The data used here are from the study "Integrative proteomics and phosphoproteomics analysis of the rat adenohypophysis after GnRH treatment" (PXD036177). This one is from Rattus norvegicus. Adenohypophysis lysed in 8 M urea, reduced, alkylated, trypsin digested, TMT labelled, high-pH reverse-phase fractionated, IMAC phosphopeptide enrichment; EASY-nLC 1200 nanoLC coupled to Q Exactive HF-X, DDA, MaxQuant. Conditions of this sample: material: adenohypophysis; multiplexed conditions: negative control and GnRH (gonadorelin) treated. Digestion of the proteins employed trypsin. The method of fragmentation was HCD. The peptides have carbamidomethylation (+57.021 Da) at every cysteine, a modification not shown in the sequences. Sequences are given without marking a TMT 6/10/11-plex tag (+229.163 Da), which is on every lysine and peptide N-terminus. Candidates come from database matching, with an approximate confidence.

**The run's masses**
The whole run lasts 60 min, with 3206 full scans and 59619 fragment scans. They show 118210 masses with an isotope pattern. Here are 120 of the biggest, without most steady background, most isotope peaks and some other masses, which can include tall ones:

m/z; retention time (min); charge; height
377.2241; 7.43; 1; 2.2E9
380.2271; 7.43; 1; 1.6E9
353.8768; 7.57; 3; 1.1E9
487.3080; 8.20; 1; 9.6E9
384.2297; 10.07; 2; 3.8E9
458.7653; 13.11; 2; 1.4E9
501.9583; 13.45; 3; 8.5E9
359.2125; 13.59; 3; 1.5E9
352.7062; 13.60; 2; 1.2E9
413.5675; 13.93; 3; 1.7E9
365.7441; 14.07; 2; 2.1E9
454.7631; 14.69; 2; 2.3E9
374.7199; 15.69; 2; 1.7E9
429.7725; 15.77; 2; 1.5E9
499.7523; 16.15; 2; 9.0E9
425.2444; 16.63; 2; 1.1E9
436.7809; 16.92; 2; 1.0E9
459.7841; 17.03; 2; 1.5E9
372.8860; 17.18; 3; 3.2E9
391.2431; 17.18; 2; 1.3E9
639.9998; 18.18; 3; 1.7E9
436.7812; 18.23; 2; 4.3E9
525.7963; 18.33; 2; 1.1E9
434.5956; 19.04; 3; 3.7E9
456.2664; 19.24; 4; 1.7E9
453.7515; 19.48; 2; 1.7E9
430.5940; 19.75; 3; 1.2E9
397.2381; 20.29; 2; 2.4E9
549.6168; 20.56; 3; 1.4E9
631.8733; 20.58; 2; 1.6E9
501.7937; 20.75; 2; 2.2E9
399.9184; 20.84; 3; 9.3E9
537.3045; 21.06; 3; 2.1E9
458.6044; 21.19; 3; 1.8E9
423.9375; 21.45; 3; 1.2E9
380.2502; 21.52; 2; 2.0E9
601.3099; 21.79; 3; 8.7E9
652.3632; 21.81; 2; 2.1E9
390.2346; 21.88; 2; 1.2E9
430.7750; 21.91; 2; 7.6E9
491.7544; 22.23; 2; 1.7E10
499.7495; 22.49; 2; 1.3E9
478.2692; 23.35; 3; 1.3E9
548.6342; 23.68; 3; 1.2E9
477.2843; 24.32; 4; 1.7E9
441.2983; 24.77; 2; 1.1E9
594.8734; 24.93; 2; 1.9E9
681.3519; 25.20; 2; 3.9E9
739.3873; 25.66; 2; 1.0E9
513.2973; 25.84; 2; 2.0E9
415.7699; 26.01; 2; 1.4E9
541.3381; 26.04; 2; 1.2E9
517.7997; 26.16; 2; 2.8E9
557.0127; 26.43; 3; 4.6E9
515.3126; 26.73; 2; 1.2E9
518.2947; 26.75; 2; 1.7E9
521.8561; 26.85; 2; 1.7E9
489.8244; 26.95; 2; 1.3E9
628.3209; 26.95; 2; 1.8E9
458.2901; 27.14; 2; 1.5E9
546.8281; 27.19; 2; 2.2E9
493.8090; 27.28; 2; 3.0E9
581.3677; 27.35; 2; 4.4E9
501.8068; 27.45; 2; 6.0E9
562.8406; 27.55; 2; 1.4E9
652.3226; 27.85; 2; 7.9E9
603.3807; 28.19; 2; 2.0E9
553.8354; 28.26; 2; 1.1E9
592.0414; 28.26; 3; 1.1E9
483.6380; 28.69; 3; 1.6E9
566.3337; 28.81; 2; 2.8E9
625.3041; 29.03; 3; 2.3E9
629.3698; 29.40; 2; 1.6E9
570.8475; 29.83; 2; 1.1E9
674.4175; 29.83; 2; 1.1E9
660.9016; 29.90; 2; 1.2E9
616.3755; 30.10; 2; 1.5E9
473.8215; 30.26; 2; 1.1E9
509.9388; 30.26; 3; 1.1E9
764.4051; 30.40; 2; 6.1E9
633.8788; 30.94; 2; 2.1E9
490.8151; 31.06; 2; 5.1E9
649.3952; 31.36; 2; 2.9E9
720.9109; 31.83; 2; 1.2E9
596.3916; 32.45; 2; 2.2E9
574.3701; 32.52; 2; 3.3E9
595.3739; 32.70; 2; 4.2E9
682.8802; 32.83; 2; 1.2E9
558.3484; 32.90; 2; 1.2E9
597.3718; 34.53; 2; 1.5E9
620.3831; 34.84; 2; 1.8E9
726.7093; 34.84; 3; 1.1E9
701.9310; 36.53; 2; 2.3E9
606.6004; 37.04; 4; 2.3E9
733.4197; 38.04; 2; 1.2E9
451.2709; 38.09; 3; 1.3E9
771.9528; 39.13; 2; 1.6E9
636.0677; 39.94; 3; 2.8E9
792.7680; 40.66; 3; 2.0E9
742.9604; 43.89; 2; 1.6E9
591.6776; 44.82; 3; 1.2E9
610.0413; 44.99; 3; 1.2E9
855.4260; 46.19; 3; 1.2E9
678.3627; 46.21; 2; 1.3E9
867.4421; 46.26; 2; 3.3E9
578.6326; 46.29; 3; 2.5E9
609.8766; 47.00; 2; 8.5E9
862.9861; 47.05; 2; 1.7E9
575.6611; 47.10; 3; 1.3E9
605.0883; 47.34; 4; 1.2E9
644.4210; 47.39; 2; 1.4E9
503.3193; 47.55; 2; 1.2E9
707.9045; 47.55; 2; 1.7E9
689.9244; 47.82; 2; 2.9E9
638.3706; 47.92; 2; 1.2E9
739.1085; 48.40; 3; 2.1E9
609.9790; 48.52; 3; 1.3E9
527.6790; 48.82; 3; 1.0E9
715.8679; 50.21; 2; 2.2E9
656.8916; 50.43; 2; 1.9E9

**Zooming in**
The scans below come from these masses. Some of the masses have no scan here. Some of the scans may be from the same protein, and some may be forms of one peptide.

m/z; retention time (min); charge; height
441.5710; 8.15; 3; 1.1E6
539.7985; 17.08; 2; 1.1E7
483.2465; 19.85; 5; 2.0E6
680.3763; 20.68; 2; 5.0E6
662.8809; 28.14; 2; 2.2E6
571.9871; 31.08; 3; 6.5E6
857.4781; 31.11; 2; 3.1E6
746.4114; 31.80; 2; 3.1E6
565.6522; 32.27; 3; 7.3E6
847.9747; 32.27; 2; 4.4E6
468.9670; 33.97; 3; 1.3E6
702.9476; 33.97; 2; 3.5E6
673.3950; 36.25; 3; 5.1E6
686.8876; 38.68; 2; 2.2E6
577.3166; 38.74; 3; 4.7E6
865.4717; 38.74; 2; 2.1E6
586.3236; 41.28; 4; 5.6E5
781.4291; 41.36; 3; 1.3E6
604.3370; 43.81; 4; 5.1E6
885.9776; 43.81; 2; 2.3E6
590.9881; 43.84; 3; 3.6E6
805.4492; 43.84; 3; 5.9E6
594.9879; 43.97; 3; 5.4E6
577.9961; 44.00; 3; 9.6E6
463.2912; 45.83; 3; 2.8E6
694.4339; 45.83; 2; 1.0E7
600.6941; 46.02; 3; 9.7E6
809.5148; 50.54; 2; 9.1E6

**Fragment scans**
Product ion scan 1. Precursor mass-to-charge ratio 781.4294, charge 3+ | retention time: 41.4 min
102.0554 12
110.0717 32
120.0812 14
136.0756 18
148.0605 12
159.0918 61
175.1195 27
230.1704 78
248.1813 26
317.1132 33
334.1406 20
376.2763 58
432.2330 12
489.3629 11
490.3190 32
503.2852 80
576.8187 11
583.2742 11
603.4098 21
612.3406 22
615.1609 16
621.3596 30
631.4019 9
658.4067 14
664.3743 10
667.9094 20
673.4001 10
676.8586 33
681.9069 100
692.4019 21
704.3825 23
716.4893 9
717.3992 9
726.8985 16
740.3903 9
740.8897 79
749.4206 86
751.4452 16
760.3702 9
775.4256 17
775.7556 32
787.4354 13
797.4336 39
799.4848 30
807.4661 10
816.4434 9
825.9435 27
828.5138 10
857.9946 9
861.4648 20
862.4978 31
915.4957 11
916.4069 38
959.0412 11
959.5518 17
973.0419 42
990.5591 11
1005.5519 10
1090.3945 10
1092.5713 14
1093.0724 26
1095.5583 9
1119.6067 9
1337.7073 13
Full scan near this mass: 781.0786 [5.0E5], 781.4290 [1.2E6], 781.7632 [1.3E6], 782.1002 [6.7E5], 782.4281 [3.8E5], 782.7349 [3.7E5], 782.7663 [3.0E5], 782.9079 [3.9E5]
Putative peptide: SDKTDFAEQLGAMNK
Estimated confidence: 99%
Lower-ranked matches: none in contention
Source protein: Spectrin repeat containing nuclear envelope protein 1 (Syne1, A0ABK0LEP2)
Peaks accounted for:
102.0554,imm. E
120.0812,imm. F
230.1704,cleaved tag
334.1406,internal DFA
376.2763,y1+
432.2330,b2+
490.3190,y2+
503.2852,b5++
576.8187,b6++
612.3406,b7++
621.3596,y3+
676.8586,b8++
692.4019,y4+
740.8897,b9++
749.4206,y5+
775.4256,precursor-H2O+++
775.7556,precursor-NH3+++
797.4336,b10++
825.9435,b11++
861.4648,b12++
862.4978,y6+
990.5591,y7+
1005.5519,b5+
1119.6067,y8+
1337.7073,y10+

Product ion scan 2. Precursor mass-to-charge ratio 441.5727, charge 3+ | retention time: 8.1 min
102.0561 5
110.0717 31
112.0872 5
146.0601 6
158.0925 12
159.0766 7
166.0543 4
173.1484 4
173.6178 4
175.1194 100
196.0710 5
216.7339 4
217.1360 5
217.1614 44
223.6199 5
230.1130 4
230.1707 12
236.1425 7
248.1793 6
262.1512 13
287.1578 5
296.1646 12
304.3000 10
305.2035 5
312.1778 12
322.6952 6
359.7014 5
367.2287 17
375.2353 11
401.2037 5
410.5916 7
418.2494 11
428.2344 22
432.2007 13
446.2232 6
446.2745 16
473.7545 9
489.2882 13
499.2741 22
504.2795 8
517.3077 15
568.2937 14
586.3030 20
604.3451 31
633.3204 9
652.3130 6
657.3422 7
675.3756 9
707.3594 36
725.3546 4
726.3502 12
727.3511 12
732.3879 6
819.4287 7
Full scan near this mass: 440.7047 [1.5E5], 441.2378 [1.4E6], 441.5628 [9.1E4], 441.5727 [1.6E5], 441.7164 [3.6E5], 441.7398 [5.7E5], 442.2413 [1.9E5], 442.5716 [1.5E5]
Putative peptide: HHSVELESR
Estimated confidence: 99%
Lower-ranked matches: none in contention
Source protein: Spectrin repeat containing nuclear envelope protein 1 (Syne1, A0ABK0LEP2)
Peaks accounted for:
102.0561,imm. E
110.0717,imm. H
112.0872,imm. R-NH3
158.0925,y1-NH3+
175.1194,y1+
230.1707,cleaved tag
262.1512,y2+
287.1578,b3-H2O++
296.1646,b3++
367.2287,b1+
401.2037,y7-H2O++
633.3204,y5+
732.3879,y6+
819.4287,b5+

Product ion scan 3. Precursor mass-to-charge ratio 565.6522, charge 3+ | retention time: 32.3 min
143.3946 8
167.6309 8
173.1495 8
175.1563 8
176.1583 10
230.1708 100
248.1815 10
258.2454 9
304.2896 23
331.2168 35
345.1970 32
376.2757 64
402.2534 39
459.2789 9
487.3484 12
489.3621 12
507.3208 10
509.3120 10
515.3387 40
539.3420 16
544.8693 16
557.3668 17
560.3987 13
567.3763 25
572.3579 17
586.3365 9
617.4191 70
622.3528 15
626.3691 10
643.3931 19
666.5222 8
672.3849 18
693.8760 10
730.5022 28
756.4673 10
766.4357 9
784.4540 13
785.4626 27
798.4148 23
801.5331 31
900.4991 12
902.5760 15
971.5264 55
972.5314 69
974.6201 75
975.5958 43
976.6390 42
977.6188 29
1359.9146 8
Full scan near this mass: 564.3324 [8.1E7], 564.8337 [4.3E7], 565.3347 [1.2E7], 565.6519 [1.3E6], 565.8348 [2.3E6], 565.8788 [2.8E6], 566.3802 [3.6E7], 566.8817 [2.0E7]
Putative peptide: TPTGPDLGTSYK
Estimated confidence: 90%
Lower-ranked matches: none in contention
Source protein: Spectrin repeat containing nuclear envelope protein 1 (Syne1, A0ABK0LEP2)
Peaks accounted for:
230.1708,cleaved tag
331.2168,b1+
376.2757,y1+
539.3420,y2+
586.3365,b4+
626.3691,y3+
766.4357,y5-H2O+
798.4148,b6+
Apparently also in the isolation window: TAIGALK/2 at m/z 566.38, with b2+ 402.2534, y2+ 489.3621, b3+ 515.3387, y3+ 560.3987, b4+ 572.3579, y4+ 617.4191, b5+ 643.3931, y5+ 730.5022, y6+ 801.5331

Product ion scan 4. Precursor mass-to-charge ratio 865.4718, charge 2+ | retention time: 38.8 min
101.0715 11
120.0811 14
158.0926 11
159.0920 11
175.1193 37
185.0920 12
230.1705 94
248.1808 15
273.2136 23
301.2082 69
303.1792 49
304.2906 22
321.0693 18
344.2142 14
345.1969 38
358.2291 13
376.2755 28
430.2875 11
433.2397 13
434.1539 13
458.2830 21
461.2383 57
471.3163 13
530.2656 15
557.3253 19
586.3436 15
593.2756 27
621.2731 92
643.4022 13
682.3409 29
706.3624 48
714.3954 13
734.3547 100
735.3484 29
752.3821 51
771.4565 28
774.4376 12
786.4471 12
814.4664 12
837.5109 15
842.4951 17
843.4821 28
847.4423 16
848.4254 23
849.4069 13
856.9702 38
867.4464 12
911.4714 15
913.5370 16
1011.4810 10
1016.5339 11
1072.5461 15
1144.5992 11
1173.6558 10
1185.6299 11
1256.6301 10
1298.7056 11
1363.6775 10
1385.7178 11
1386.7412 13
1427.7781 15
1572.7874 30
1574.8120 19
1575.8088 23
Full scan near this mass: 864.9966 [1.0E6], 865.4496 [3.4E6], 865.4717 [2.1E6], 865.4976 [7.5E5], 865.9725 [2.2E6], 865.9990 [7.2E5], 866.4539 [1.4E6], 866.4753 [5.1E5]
Putative peptide: DIQQTEQLIEQR
Estimated confidence: 99%
Lower-ranked matches: none in contention
Source protein: Spectrin repeat containing nuclear envelope protein 1 (Syne1, A0ABK0LEP2)
Peaks accounted for:
101.0715,imm. Q
158.0926,y1-NH3+
175.1193,y1+
230.1705,cleaved tag
303.1792,y2+
345.1969,b1+
430.2875,a2+
458.2830,b2+
586.3436,b3+
714.3954,b4+
786.4471,y6+
856.9702,precursor-NH3++
1016.5339,y8+
1072.5461,b7+
1144.5992,y9+
1185.6299,b8+
1298.7056,b9+
1385.7178,y11+
1427.7781,b10+

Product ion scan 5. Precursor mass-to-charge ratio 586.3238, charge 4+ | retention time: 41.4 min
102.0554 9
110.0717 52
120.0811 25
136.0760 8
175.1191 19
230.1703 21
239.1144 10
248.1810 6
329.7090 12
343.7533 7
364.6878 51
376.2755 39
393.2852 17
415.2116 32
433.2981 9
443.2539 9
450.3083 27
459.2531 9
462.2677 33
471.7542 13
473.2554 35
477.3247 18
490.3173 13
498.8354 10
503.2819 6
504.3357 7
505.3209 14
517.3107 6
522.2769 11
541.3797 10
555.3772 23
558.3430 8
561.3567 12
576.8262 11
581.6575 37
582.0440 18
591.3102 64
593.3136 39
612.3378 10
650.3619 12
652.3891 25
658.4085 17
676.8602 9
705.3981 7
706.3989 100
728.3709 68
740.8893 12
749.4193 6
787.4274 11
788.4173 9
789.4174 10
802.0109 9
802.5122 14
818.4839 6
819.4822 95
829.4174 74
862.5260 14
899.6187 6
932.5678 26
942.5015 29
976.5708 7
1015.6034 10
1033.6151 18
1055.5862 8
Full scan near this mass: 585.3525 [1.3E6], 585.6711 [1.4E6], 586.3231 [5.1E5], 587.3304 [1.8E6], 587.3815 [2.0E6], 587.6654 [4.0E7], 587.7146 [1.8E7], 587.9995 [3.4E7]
Same neutral mass as scan 1, at another charge and at about the same time. The peaks in common include scan 1's b5++, b7++, b8++, b9++, y1+, y2+ and y5+.
Putative peptide: SDKTDFAEQLGAMNK
Estimated confidence: 90%
Lower-ranked matches: none in contention
Source protein: Spectrin repeat containing nuclear envelope protein 1 (Syne1, A0ABK0LEP2)
Peaks accounted for:
102.0554,imm. E
120.0811,imm. F
230.1703,cleaved tag
376.2755,y1+
490.3173,y2+
503.2819,b5++
612.3378,b7++
676.8602,b8++
740.8893,b9++
749.4193,y5+
788.4173,b10-H2O++

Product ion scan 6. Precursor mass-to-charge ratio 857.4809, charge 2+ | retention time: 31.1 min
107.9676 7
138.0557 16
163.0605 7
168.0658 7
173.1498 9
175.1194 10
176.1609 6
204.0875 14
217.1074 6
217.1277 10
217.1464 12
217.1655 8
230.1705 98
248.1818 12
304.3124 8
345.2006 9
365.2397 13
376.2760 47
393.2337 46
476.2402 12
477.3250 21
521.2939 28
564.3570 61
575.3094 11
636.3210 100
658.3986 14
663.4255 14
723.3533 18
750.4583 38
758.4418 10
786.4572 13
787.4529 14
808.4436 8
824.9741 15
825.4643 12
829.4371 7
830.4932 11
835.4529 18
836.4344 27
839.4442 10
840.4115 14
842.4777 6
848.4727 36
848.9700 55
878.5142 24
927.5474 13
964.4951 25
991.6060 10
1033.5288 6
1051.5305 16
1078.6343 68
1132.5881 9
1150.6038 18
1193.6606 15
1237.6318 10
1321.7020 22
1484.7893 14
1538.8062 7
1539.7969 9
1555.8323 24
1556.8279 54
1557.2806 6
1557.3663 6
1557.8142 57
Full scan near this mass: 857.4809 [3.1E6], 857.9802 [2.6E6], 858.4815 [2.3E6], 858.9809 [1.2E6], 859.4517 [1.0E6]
Putative peptide: YQDSLQSVSTK
Estimated confidence: 99%
Lower-ranked matches: none in contention
Source protein: Spectrin repeat containing nuclear envelope protein 1 (Syne1, A0ABK0LEP2)
Peaks accounted for:
230.1705,cleaved tag
365.2397,a1+
376.2760,y1+
393.2337,b1+
477.3250,y2+
521.2939,b2+
564.3570,y3+
636.3210,b3+
663.4255,y4+
723.3533,b4+
750.4583,y5+
808.4436,a5+
836.4344,b5+
848.4727,precursor-H2O++
848.9700,precursor-NH3++
878.5142,y6+
964.4951,b6+
991.6060,y7+
1051.5305,b7+
1078.6343,y8+
1132.5881,b8-H2O+
1150.6038,b8+
1193.6606,y9+
1237.6318,b9+

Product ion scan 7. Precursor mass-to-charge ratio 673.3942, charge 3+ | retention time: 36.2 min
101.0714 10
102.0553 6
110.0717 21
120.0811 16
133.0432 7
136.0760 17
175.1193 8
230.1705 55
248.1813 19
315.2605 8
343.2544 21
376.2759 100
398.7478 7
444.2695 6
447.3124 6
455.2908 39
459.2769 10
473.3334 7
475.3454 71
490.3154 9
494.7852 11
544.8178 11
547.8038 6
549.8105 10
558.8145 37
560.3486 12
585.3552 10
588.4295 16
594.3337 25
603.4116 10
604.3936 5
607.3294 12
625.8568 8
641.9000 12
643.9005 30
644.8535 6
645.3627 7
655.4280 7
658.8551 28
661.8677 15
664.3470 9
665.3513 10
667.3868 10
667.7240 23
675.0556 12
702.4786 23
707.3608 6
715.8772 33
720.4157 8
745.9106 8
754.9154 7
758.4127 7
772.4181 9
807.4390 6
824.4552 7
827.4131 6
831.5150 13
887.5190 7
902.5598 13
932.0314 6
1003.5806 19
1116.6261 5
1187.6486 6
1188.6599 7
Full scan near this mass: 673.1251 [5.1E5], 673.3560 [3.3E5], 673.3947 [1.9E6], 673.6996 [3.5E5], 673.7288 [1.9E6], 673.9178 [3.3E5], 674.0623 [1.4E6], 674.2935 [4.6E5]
Putative peptide: RTESIATQAENLVK
Estimated confidence: 99%
Lower-ranked matches: none in contention
Source protein: Spectrin repeat containing nuclear envelope protein 1 (Syne1, A0ABK0LEP2)
Peaks accounted for:
101.0714,imm. Q
102.0553,imm. E
230.1705,cleaved tag
376.2759,y1+
475.3454,y2+
494.7852,b7++
549.8105,b8-H2O++
558.8145,b8++
588.4295,y3+
594.3337,b9++
658.8551,b10++
667.3868,precursor-H2O+++
667.7240,precursor-NH3+++
702.4786,y4+
707.3608,b11-NH3++
715.8772,b11++
772.4181,b12++
831.5150,y5+
887.5190,b6+
902.5598,y6+
1116.6261,b8+

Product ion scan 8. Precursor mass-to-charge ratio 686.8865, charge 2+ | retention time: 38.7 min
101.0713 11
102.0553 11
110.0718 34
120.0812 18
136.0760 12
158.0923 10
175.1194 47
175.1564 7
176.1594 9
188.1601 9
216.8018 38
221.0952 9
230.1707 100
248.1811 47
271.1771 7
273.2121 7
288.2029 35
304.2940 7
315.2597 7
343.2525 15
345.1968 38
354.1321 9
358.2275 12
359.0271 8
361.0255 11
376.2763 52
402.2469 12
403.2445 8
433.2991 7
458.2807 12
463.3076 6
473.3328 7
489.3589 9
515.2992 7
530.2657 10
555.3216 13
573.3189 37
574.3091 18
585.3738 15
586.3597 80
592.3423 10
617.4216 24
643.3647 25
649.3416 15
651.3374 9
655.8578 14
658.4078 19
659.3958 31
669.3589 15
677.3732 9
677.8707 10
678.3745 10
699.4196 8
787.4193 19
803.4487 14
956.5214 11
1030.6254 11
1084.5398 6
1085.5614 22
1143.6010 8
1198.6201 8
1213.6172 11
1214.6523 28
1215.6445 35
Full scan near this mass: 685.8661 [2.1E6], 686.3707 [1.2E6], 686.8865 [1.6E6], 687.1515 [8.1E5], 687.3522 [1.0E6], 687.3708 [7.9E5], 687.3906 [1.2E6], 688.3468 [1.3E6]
Putative peptide: LQDIQEEIR
Estimated confidence: 99%
Lower-ranked matches: none in contention
Source protein: Spectrin repeat containing nuclear envelope protein 1 (Syne1, A0ABK0LEP2)
Peaks accounted for:
101.0713,imm. Q
102.0553,imm. E
158.0923,y1-NH3+
175.1194,y1+
230.1707,cleaved tag
271.1771,y2-NH3+
288.2029,y2+
315.2597,a1+
343.2525,b1+
677.8707,precursor-H2O++
678.3745,precursor-NH3++
699.4196,b4+
787.4193,y6+
956.5214,b6+
1085.5614,b7+

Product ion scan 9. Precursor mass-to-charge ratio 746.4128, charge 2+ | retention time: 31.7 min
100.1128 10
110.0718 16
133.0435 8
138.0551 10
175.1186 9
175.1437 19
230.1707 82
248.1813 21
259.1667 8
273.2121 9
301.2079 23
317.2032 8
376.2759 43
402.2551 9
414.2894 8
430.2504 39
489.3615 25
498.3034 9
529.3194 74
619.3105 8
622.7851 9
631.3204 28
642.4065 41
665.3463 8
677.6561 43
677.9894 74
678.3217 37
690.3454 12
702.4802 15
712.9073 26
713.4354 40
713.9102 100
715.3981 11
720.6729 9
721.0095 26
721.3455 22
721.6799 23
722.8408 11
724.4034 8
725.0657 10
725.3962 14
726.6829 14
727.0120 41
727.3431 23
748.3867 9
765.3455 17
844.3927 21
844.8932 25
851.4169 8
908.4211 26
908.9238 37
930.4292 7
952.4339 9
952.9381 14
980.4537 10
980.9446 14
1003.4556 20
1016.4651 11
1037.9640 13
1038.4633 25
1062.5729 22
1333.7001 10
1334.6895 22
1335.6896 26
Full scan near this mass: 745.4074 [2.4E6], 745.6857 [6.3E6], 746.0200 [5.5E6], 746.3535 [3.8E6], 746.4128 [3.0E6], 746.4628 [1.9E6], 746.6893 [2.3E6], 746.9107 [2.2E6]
Putative peptide: AEPMTEDLK
Estimated confidence: 90%
Lower-ranked matches: none in contention
Source protein: Spectrin repeat containing nuclear envelope protein 1 (Syne1, A0ABK0LEP2)
Peaks accounted for:
230.1707,cleaved tag
273.2121,a1+
301.2079,b1+
376.2759,y1+
402.2551,a2+
430.2504,b2+
489.3615,y2+
1003.4556,b7+
1062.5729,y7+
Apparently also in the isolation window: EGILADCEK/2 at m/z 746.91, with b3+ 529.3194, b4+ 642.4065, y3+ 665.3463, b5+ 713.4354, y5+ 851.4169

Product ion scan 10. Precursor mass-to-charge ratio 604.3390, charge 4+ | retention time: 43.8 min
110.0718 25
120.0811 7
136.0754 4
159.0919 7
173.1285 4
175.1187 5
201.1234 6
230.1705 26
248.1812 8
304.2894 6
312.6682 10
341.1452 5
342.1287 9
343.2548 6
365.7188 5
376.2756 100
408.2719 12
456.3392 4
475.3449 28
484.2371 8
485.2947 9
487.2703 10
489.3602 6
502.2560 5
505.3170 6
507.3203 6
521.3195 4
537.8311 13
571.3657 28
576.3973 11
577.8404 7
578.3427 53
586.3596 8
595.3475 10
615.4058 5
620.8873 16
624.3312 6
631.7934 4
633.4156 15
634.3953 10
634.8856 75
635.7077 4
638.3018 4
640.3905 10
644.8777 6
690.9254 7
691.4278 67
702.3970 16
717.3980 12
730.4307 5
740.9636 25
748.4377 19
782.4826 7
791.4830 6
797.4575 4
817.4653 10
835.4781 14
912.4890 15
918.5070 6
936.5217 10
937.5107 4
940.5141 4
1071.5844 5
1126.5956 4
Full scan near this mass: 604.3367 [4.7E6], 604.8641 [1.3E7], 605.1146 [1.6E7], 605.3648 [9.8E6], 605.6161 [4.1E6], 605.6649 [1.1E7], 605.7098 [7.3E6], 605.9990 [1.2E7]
Putative peptide: LLDPEDVDVDKPDEK
Estimated confidence: 99%
Lower-ranked matches: none in contention
Source protein: Spectrin repeat containing nuclear envelope protein 1 (Syne1, A0ABK0LEP2)
Peaks accounted for:
230.1705,cleaved tag
342.1287,internal DPE
343.2548,b1+
376.2756,y1+
456.3392,b2+
505.3170,y2+
537.8311,y5++
571.3657,b3+
595.3475,y6++
644.8777,y7++
702.3970,y8++
717.3980,y4+
797.4575,b5+
912.4890,b6+
1126.5956,b8+

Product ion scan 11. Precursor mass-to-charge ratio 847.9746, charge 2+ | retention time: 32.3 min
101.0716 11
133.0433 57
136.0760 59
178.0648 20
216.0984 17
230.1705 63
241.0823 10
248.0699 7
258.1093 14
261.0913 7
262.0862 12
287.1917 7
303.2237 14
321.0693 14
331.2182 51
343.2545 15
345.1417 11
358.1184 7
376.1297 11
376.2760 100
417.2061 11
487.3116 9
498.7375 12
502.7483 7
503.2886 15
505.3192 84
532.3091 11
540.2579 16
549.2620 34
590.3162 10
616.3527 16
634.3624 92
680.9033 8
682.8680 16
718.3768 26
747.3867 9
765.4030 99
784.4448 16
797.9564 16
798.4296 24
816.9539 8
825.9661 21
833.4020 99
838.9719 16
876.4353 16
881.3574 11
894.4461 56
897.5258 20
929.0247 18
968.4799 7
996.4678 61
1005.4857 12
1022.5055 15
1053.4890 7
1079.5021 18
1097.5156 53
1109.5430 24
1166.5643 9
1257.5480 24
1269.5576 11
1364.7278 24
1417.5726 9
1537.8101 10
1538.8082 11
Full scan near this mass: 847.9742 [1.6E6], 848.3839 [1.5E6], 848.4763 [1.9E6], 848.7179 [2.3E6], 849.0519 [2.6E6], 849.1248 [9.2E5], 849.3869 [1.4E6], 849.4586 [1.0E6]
Putative peptide: TPTGPDLGTSYK
Estimated confidence: 90%
Lower-ranked matches: none in contention
Source protein: Spectrin repeat containing nuclear envelope protein 1 (Syne1, A0ABK0LEP2)
Peaks accounted for:
136.0760,imm. Y
230.1705,cleaved tag
303.2237,a1+
331.2182,b1+
376.2760,y1+
682.8680,y11++
784.4448,y5+
838.9719,precursor-H2O++
897.5258,y6+
1364.7278,y11+

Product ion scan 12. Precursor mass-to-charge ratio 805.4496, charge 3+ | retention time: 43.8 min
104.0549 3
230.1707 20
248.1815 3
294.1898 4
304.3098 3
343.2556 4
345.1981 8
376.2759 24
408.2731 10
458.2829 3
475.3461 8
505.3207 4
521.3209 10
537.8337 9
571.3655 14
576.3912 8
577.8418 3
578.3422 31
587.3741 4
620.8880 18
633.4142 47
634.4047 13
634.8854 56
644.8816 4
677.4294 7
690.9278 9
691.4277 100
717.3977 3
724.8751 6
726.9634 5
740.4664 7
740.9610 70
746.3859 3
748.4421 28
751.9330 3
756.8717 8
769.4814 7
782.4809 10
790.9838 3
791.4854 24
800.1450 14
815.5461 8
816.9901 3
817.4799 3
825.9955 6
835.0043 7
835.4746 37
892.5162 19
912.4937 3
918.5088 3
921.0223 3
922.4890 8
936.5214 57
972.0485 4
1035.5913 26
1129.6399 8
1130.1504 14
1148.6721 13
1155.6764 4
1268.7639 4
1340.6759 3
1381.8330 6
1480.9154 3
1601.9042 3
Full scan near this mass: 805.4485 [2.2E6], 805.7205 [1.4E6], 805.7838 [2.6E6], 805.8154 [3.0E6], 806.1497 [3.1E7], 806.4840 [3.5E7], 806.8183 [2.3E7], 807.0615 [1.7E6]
Same neutral mass as scan 10, at another charge and at about the same time. The peaks in common include that scan's b1+, b3+, b6+, y1+, y2+, y4+, y5++ and y7++.
Putative peptide: LLDPEDVDVDKPDEK
Estimated confidence: 90%
Lower-ranked matches: none in contention
Source protein: Spectrin repeat containing nuclear envelope protein 1 (Syne1, A0ABK0LEP2)
Peaks accounted for:
230.1707,cleaved tag
343.2556,b1+
376.2759,y1+
505.3207,y2+
537.8337,y5++
571.3655,b3+
644.8816,y7++
717.3977,y4+
751.9330,y9++
912.4937,b6+
922.4890,y12++
1340.6759,b10+

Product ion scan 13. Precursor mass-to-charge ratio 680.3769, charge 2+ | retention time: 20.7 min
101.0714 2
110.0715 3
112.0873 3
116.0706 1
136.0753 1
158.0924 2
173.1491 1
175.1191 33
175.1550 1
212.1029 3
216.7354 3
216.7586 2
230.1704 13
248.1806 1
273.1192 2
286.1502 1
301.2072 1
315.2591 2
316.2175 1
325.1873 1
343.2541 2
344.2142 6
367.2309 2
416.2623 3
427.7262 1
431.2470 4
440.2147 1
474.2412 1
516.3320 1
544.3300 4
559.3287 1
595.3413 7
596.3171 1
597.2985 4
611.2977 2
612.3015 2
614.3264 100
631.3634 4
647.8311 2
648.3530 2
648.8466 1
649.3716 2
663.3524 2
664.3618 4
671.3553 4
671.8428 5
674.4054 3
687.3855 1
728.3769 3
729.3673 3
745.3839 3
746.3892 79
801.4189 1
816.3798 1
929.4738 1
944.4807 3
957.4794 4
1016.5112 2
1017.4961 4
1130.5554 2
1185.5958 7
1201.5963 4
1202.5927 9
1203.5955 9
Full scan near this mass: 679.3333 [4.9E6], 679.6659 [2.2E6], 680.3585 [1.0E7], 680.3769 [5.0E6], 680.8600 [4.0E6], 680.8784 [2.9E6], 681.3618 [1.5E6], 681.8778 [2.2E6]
Putative peptide: LSEQQELQR
Estimated confidence: 90%
Lower-ranked matches: none in contention
Source protein: Spectrin repeat containing nuclear envelope protein 1 (Syne1, A0ABK0LEP2)
Peaks accounted for:
101.0714,imm. Q
112.0873,imm. R-NH3
158.0924,y1-NH3+
175.1191,y1+
230.1704,cleaved tag
286.1502,y2-NH3+
315.2591,a1+
343.2541,b1+
416.2623,y3+
559.3287,b3+
687.3855,b4+
801.4189,y6+
944.4807,b6+
1017.4961,y8+

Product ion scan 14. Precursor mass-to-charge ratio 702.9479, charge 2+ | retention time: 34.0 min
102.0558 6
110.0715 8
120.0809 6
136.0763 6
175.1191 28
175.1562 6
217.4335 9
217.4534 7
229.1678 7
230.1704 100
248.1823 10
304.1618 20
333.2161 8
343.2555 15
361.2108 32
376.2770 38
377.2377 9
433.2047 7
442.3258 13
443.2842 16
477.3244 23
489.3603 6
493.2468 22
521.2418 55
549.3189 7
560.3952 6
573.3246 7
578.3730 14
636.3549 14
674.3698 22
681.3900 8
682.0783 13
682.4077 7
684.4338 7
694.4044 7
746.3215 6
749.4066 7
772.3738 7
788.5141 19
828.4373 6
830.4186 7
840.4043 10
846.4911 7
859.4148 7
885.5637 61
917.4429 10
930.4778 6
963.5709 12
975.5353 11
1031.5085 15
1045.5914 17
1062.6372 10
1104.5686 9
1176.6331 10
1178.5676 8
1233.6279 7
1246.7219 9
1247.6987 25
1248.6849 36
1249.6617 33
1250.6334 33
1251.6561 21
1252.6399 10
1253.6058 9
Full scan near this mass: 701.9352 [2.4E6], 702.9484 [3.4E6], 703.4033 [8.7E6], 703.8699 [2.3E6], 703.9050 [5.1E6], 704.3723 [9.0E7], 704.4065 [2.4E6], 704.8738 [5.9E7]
Putative peptide: LVTSSQALK
Estimated confidence: 90%
Lower-ranked matches: none in contention
Source protein: Spectrin repeat containing nuclear envelope protein 1 (Syne1, A0ABK0LEP2)
Peaks accounted for:
230.1704,cleaved tag
343.2555,b1+
376.2770,y1+
442.3258,b2+
489.3603,y2+
560.3952,y3+
963.5709,y7+
1062.6372,y8+
Apparently also in the isolation window: MCPPLTTK/2 at m/z 703.40, with y2+ 477.3244, b2+ 521.2418, y3+ 578.3730, y5+ 788.5141, b5+ 828.4373, y6+ 885.5637, y7+ 1045.5914

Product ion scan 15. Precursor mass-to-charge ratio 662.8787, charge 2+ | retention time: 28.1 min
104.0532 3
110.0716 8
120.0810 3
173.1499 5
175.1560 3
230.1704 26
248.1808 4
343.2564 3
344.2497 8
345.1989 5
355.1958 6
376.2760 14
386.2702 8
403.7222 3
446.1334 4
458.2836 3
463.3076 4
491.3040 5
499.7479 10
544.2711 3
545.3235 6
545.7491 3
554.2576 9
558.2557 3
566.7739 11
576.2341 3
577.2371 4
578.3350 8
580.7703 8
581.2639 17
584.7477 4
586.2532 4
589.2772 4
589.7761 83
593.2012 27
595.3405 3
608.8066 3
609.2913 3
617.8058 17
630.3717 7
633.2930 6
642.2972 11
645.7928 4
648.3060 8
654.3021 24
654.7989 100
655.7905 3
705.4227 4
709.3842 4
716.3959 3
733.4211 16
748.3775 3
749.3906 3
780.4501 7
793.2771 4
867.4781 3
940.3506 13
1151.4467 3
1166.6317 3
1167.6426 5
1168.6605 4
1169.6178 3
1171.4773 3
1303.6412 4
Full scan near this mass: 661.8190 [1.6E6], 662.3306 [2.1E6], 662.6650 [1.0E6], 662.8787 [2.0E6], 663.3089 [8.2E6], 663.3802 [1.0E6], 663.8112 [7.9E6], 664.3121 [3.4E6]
Putative peptide: DLSPYSGK
Estimated confidence: 90%
Lower-ranked matches: none in contention
Source protein: Spectrin repeat containing nuclear envelope protein 1 (Syne1, A0ABK0LEP2)
Peaks accounted for:
230.1704,cleaved tag
345.1989,b1+
376.2760,y1+
458.2836,b2+
545.3235,b3+
780.4501,y5+
867.4781,y6+

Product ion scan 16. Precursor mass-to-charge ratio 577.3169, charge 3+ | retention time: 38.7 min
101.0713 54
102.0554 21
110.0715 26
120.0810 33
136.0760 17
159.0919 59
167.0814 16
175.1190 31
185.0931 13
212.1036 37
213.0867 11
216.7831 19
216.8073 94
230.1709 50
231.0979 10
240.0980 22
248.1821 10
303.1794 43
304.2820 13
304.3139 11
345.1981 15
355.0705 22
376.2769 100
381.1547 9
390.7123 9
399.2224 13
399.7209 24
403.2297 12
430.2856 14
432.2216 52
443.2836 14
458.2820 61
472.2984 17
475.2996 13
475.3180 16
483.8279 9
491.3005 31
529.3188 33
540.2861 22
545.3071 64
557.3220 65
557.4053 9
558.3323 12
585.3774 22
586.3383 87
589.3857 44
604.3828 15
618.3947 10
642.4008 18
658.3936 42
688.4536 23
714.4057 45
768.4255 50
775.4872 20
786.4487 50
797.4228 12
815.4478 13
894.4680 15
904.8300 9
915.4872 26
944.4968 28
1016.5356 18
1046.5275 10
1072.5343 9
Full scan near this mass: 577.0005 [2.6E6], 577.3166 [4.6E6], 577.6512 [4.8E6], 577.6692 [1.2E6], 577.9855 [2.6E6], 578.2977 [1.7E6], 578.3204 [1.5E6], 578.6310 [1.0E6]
Same neutral mass as scan 4, in a different charge state and at about the same time. The peaks in common include scan 4's b2+, b3+, b4+, b7+, y1+, y2+, y6+ and y8+.
Putative peptide: DIQQTEQLIEQR
Estimated confidence: 99%
Lower-ranked matches: none in contention
Source protein: Spectrin repeat containing nuclear envelope protein 1 (Syne1, A0ABK0LEP2)
Peaks accounted for:
101.0713,imm. Q
102.0554,imm. E
175.1190,y1+
230.1709,cleaved tag
303.1794,y2+
345.1981,b1+
430.2856,a2+
432.2216,y3+
458.2820,b2+
545.3071,y4+
586.3383,b3+
658.3936,y5+
714.4057,b4+
768.4255,y6-H2O+
786.4487,y6+
797.4228,b5-H2O+
815.4478,b5+
915.4872,y7+
944.4968,b6+
1016.5356,y8+
1072.5343,b7+
Apparently also in the isolation window: VAELSSDDFHLDR/3 at m/z 578.30, with y3+ 403.2297, b3+ 529.3188, y4+ 540.2861, b4+ 642.4008, b8+ 1046.5275

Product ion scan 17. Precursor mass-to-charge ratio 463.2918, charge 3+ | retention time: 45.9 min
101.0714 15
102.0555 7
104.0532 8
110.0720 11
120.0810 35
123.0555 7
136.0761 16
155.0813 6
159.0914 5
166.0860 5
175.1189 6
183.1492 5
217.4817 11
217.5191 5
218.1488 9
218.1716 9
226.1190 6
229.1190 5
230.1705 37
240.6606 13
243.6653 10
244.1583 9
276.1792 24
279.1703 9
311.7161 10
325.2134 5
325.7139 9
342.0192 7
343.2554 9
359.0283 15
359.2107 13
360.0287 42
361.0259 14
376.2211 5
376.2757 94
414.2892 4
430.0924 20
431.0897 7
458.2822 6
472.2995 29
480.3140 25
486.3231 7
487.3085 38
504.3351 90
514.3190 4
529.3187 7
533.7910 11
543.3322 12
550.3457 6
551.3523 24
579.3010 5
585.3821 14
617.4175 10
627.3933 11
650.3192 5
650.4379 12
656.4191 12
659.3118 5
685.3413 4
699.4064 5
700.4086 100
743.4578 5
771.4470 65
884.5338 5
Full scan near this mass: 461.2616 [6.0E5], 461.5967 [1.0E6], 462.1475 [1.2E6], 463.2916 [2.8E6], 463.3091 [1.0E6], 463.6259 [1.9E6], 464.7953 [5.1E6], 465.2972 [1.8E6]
Putative peptide: EILDALQK
Estimated confidence: 99%
Lower-ranked matches: none in contention
Source protein: Spectrin repeat containing nuclear envelope protein 1 (Syne1, A0ABK0LEP2)
Peaks accounted for:
101.0714,imm. Q
102.0555,imm. E
229.1190,internal LD
230.1705,cleaved tag
244.1583,y2-NH3++
359.2107,b1+
376.2757,y1+
472.2995,b2+
486.3231,y2-H2O+
487.3085,y2-NH3+
504.3351,y2+
585.3821,b3+
617.4175,y3+
700.4086,b4+
771.4470,b5+
884.5338,b6+

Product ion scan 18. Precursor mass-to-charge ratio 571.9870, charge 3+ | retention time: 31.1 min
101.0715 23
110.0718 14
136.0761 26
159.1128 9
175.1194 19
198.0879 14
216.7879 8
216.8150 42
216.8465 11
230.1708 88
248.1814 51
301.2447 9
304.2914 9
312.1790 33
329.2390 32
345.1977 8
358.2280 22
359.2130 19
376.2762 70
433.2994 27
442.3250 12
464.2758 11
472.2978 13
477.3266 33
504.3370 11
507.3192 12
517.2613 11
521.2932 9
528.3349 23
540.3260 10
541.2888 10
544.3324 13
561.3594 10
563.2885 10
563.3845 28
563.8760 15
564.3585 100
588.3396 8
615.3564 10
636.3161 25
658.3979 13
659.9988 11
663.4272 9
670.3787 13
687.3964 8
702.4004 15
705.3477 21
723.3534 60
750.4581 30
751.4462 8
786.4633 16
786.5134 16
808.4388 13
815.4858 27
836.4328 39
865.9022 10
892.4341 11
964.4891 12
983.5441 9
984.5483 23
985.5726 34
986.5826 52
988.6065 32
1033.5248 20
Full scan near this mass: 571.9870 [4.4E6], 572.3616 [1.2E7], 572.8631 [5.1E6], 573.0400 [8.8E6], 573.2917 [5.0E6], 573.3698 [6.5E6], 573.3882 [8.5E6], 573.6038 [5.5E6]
The same neutral mass as scan 6, at another charge and at about the same time. Recurring here: scan 6's b4+, b5+, b6+, y1+, y2+, y3+, y4+ and y5+.
Putative peptide: YQDSLQSVSTK
Estimated confidence: 99%
Lower-ranked matches: none in contention
Source protein: Spectrin repeat containing nuclear envelope protein 1 (Syne1, A0ABK0LEP2)
Peaks accounted for:
101.0715,imm. Q
136.0761,imm. Y
230.1708,cleaved tag
376.2762,y1+
477.3266,y2+
521.2932,b2+
564.3585,y3+
636.3161,b3+
663.4272,y4+
705.3477,b4-H2O+
723.3534,b4+
750.4581,y5+
808.4388,a5+
836.4328,b5+
964.4891,b6+
1033.5248,b7-H2O+

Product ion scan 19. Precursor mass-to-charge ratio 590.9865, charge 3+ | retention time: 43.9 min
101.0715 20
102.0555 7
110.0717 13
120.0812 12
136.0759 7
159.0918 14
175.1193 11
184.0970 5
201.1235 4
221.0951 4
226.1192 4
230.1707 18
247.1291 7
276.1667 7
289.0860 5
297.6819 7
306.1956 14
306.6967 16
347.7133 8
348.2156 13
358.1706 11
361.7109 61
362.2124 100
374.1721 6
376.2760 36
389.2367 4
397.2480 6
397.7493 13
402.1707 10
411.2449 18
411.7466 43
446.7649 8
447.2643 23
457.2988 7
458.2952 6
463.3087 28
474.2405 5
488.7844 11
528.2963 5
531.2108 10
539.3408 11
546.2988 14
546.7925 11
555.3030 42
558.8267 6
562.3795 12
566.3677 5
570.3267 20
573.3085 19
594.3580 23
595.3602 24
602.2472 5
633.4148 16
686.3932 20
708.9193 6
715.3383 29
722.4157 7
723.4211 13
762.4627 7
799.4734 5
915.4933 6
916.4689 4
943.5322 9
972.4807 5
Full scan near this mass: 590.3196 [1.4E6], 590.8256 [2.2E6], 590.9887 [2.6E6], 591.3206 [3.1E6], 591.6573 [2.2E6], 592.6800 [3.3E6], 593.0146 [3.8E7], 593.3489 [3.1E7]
Putative peptide: EDVILSGLPQAEDR
Estimated confidence: 99%
Lower-ranked matches: none in contention
Source protein: Spectrin repeat containing nuclear envelope protein 1 (Syne1, A0ABK0LEP2)
Peaks accounted for:
101.0715,imm. Q
102.0555,imm. E
175.1193,y1+
230.1707,cleaved tag
358.1706,y6++
474.2405,b2+
555.3030,b3-H2O+
573.3085,b3+
686.3932,b4+
715.3383,y6+
799.4734,b5+
943.5322,b7+
972.4807,y9+

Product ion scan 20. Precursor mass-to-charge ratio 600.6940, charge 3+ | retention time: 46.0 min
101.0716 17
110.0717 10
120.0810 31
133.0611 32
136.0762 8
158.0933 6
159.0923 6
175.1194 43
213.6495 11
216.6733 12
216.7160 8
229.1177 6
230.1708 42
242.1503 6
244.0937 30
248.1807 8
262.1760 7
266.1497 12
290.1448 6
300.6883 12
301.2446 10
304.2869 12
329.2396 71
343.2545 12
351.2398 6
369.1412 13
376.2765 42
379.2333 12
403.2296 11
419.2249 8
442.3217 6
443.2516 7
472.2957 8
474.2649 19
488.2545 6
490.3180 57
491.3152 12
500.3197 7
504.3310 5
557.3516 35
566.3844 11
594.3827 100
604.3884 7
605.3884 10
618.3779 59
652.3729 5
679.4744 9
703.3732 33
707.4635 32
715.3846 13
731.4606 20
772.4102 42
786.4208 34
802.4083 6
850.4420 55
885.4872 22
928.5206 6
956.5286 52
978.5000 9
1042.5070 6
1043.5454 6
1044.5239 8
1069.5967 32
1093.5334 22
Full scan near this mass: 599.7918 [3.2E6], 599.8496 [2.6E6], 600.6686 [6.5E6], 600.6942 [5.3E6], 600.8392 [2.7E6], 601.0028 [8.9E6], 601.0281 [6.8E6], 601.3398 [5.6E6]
Putative peptide: IEQN(deam)GLALIQNK
Estimated confidence: 95%
Lower-ranked matches: none in contention
Source protein: Spectrin repeat containing nuclear envelope protein 1 (Syne1, A0ABK0LEP2)
Peaks accounted for:
101.0716,imm. Q
230.1708,cleaved tag
242.1503,internal GLA
343.2545,b1+
376.2765,y1+
472.2957,b2+
490.3180,y2+
618.3779,y3+
715.3846,b4+
731.4606,y4+
772.4102,b5+
885.4872,b6+
956.5286,b7+
1069.5967,b8+

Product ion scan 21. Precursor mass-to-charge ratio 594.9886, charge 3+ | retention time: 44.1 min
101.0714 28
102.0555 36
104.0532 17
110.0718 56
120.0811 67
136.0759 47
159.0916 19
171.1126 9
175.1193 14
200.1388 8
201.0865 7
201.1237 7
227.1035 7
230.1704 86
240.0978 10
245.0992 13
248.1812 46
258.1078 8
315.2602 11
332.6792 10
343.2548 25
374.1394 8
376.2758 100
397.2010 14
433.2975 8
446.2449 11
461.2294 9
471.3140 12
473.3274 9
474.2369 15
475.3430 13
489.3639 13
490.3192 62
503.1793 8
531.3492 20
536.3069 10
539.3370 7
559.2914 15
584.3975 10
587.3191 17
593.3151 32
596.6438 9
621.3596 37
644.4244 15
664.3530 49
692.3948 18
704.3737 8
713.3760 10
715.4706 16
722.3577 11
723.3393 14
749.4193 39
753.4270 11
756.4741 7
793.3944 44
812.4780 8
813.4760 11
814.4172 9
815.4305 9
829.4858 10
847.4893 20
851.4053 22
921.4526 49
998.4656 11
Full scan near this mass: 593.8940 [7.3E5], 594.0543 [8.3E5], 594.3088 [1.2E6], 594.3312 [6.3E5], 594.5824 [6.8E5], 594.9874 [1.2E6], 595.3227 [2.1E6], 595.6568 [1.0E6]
Compared with scan 5, the neutral mass is about 559.32 Da lighter. Shared peaks include that scan's y1+, y2+ and y5+.
Putative peptide: TDFAEQLGAMNK
Estimated confidence: 99%
Lower-ranked matches: none in contention
Source protein: Spectrin repeat containing nuclear envelope protein 1 (Syne1, A0ABK0LEP2)
Peaks accounted for:
101.0714,imm. Q
102.0555,imm. E
104.0532,imm. M
120.0811,imm. F
230.1704,cleaved tag
376.2758,y1+
446.2449,b2+
490.3192,y2+
593.3151,b3+
621.3596,y3+
664.3530,b4+
692.3948,y4+
749.4193,y5+
793.3944,b5+
921.4526,b6+

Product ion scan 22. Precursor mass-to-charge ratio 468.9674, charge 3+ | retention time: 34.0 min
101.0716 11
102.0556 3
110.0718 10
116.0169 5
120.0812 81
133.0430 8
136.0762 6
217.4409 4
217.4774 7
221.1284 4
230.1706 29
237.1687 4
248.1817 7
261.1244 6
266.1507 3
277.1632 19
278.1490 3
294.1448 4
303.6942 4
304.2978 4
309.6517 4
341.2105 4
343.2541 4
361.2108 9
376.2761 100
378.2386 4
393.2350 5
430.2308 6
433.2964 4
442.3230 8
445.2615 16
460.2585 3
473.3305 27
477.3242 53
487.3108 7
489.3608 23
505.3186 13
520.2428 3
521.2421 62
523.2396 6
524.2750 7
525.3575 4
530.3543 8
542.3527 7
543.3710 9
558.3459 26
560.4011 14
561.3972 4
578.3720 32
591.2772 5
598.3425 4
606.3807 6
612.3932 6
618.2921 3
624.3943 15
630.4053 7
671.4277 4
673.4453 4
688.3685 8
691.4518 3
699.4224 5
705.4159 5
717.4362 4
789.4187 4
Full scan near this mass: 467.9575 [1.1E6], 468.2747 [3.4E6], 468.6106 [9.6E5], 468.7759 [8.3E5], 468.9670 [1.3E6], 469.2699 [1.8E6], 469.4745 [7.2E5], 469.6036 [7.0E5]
Same neutral mass as scan 14, at another charge and at about the same time. Shared peaks include scan 14's b1+, b2+, y1+, y2+ and y3+.
Putative peptide: LVTSSQALK
Estimated confidence: 99%
Lower-ranked matches: none in contention
Source protein: Spectrin repeat containing nuclear envelope protein 1 (Syne1, A0ABK0LEP2)
Peaks accounted for:
101.0716,imm. Q
230.1706,cleaved tag
343.2541,b1+
376.2761,y1+
442.3230,b2+
489.3608,y2+
525.3575,b3-H2O+
543.3710,b3+
560.4011,y3+
612.3932,b4-H2O+
630.4053,b4+
671.4277,y4-NH3+
699.4224,b5-H2O+
717.4362,b5+

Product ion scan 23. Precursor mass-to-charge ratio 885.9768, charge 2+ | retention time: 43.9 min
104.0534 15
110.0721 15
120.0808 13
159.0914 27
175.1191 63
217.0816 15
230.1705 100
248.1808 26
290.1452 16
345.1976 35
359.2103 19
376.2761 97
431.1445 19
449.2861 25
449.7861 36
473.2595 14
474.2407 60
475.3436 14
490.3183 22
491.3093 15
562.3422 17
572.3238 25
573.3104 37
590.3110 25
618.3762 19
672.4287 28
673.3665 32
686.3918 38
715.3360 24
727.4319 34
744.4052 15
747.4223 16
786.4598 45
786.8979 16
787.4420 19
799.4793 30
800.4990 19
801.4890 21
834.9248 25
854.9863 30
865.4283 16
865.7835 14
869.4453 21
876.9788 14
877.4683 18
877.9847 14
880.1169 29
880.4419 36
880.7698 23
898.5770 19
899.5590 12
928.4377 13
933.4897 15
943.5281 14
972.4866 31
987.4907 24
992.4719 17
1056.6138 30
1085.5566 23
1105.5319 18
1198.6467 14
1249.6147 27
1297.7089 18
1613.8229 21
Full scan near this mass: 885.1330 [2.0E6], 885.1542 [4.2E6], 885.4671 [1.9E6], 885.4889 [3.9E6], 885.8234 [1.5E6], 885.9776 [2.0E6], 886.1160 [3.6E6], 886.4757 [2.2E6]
Same neutral mass as scan 19, in a different charge state and at about the same time. Shared peaks include that scan's b2+, b3+, b4+, b5+, b7+, y1+ and y6+.
Putative peptide: EDVILSGLPQAEDR
Estimated confidence: 99%
Lower-ranked matches: none in contention
Source protein: Spectrin repeat containing nuclear envelope protein 1 (Syne1, A0ABK0LEP2)
Peaks accounted for:
175.1191,y1+
230.1705,cleaved tag
290.1452,y2+
359.2103,b1+
474.2407,b2+
573.3104,b3+
686.3918,b4+
715.3360,y6+
799.4793,b5+
876.9788,precursor-H2O++
877.4683,precursor-NH3++
943.5281,b7+
1056.6138,b8+
1085.5566,y10+
1198.6467,y11+
1297.7089,y12+

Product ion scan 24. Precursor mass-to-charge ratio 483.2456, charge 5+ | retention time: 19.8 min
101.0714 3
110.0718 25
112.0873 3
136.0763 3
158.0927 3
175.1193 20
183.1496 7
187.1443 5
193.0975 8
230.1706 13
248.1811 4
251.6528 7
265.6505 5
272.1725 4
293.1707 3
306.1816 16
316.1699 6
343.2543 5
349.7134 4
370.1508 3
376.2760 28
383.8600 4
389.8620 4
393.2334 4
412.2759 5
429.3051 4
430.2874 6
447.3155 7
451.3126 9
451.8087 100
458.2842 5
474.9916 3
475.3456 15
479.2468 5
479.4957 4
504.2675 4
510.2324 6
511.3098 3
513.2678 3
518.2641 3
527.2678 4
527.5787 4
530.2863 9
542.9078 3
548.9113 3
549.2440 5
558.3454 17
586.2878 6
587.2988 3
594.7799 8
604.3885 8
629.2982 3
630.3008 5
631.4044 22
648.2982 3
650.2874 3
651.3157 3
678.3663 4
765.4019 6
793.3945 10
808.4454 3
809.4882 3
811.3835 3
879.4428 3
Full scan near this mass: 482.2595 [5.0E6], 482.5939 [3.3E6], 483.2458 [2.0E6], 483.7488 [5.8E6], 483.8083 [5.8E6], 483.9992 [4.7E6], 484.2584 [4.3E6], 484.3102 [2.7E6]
Putative peptide: LSQPLPDHHEELHAEQM(ox)R
Estimated confidence: 90%
Lower-ranked matches: none in contention
Source protein: Spectrin repeat containing nuclear envelope protein 1 (Syne1, A0ABK0LEP2)
Peaks accounted for:
101.0714,imm. Q
110.0718,imm. H
112.0873,imm. R-NH3
158.0927,y1-NH3+
175.1193,y1+
230.1706,cleaved tag
343.2543,b1+
412.2759,b2-H2O+
430.2874,b2+
548.9113,y13+++
549.2440,y13+++ M+1
558.3454,b3+
648.2982,y10++
650.2874,y5+

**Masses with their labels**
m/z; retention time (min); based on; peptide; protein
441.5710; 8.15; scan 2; HHSVELESR; Syne1
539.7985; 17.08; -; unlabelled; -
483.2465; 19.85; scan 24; LSQPLPDHHEELHAEQM(ox)R; Syne1
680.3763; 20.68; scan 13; LSEQQELQR; Syne1
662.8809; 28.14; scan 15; DLSPYSGK; Syne1
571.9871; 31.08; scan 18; YQDSLQSVSTK; Syne1
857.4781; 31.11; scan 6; YQDSLQSVSTK; Syne1
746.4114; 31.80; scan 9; AEPMTEDLK; Syne1
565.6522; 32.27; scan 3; TPTGPDLGTSYK; Syne1
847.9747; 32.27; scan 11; TPTGPDLGTSYK; Syne1
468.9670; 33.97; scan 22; LVTSSQALK; Syne1
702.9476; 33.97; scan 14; LVTSSQALK; Syne1
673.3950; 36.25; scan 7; RTESIATQAENLVK; Syne1
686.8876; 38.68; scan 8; LQDIQEEIR; Syne1
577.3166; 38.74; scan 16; DIQQTEQLIEQR; Syne1
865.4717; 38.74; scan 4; DIQQTEQLIEQR; Syne1
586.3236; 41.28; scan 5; SDKTDFAEQLGAMNK; Syne1
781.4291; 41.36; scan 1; SDKTDFAEQLGAMNK; Syne1
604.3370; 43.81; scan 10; LLDPEDVDVDKPDEK; Syne1
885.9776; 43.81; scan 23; EDVILSGLPQAEDR; Syne1
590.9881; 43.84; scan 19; EDVILSGLPQAEDR; Syne1
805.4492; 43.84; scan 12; LLDPEDVDVDKPDEK; Syne1
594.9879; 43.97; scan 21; TDFAEQLGAMNK; Syne1
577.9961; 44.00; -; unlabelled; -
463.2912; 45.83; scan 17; EILDALQK; Syne1
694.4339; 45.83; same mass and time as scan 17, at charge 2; EILDALQK; Syne1
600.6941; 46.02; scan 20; IEQN(deam)GLALIQNK; Syne1
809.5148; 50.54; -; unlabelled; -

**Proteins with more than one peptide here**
- Scans 1, 2, 3, 4, 5, 6, 7, 8, 9, 10, 11, 12, 13, 14, 15, 16, 17, 18, 19, 20, 21, 22, 23 and 24: 17 peptides of Spectrin repeat containing nuclear envelope protein 1 (Syne1, A0ABK0LEP2). These scans cover residues 262-276, 872-880, 1376-1389, 2358-2366, 2992-3008, 3020-3027, 3545-3558, 4098-4109, 4905-4913, 5971-5981, 6990-7004, 7084-7095, 7699-7716, 7929-7937 and 8384-8395 of its 8820 residues.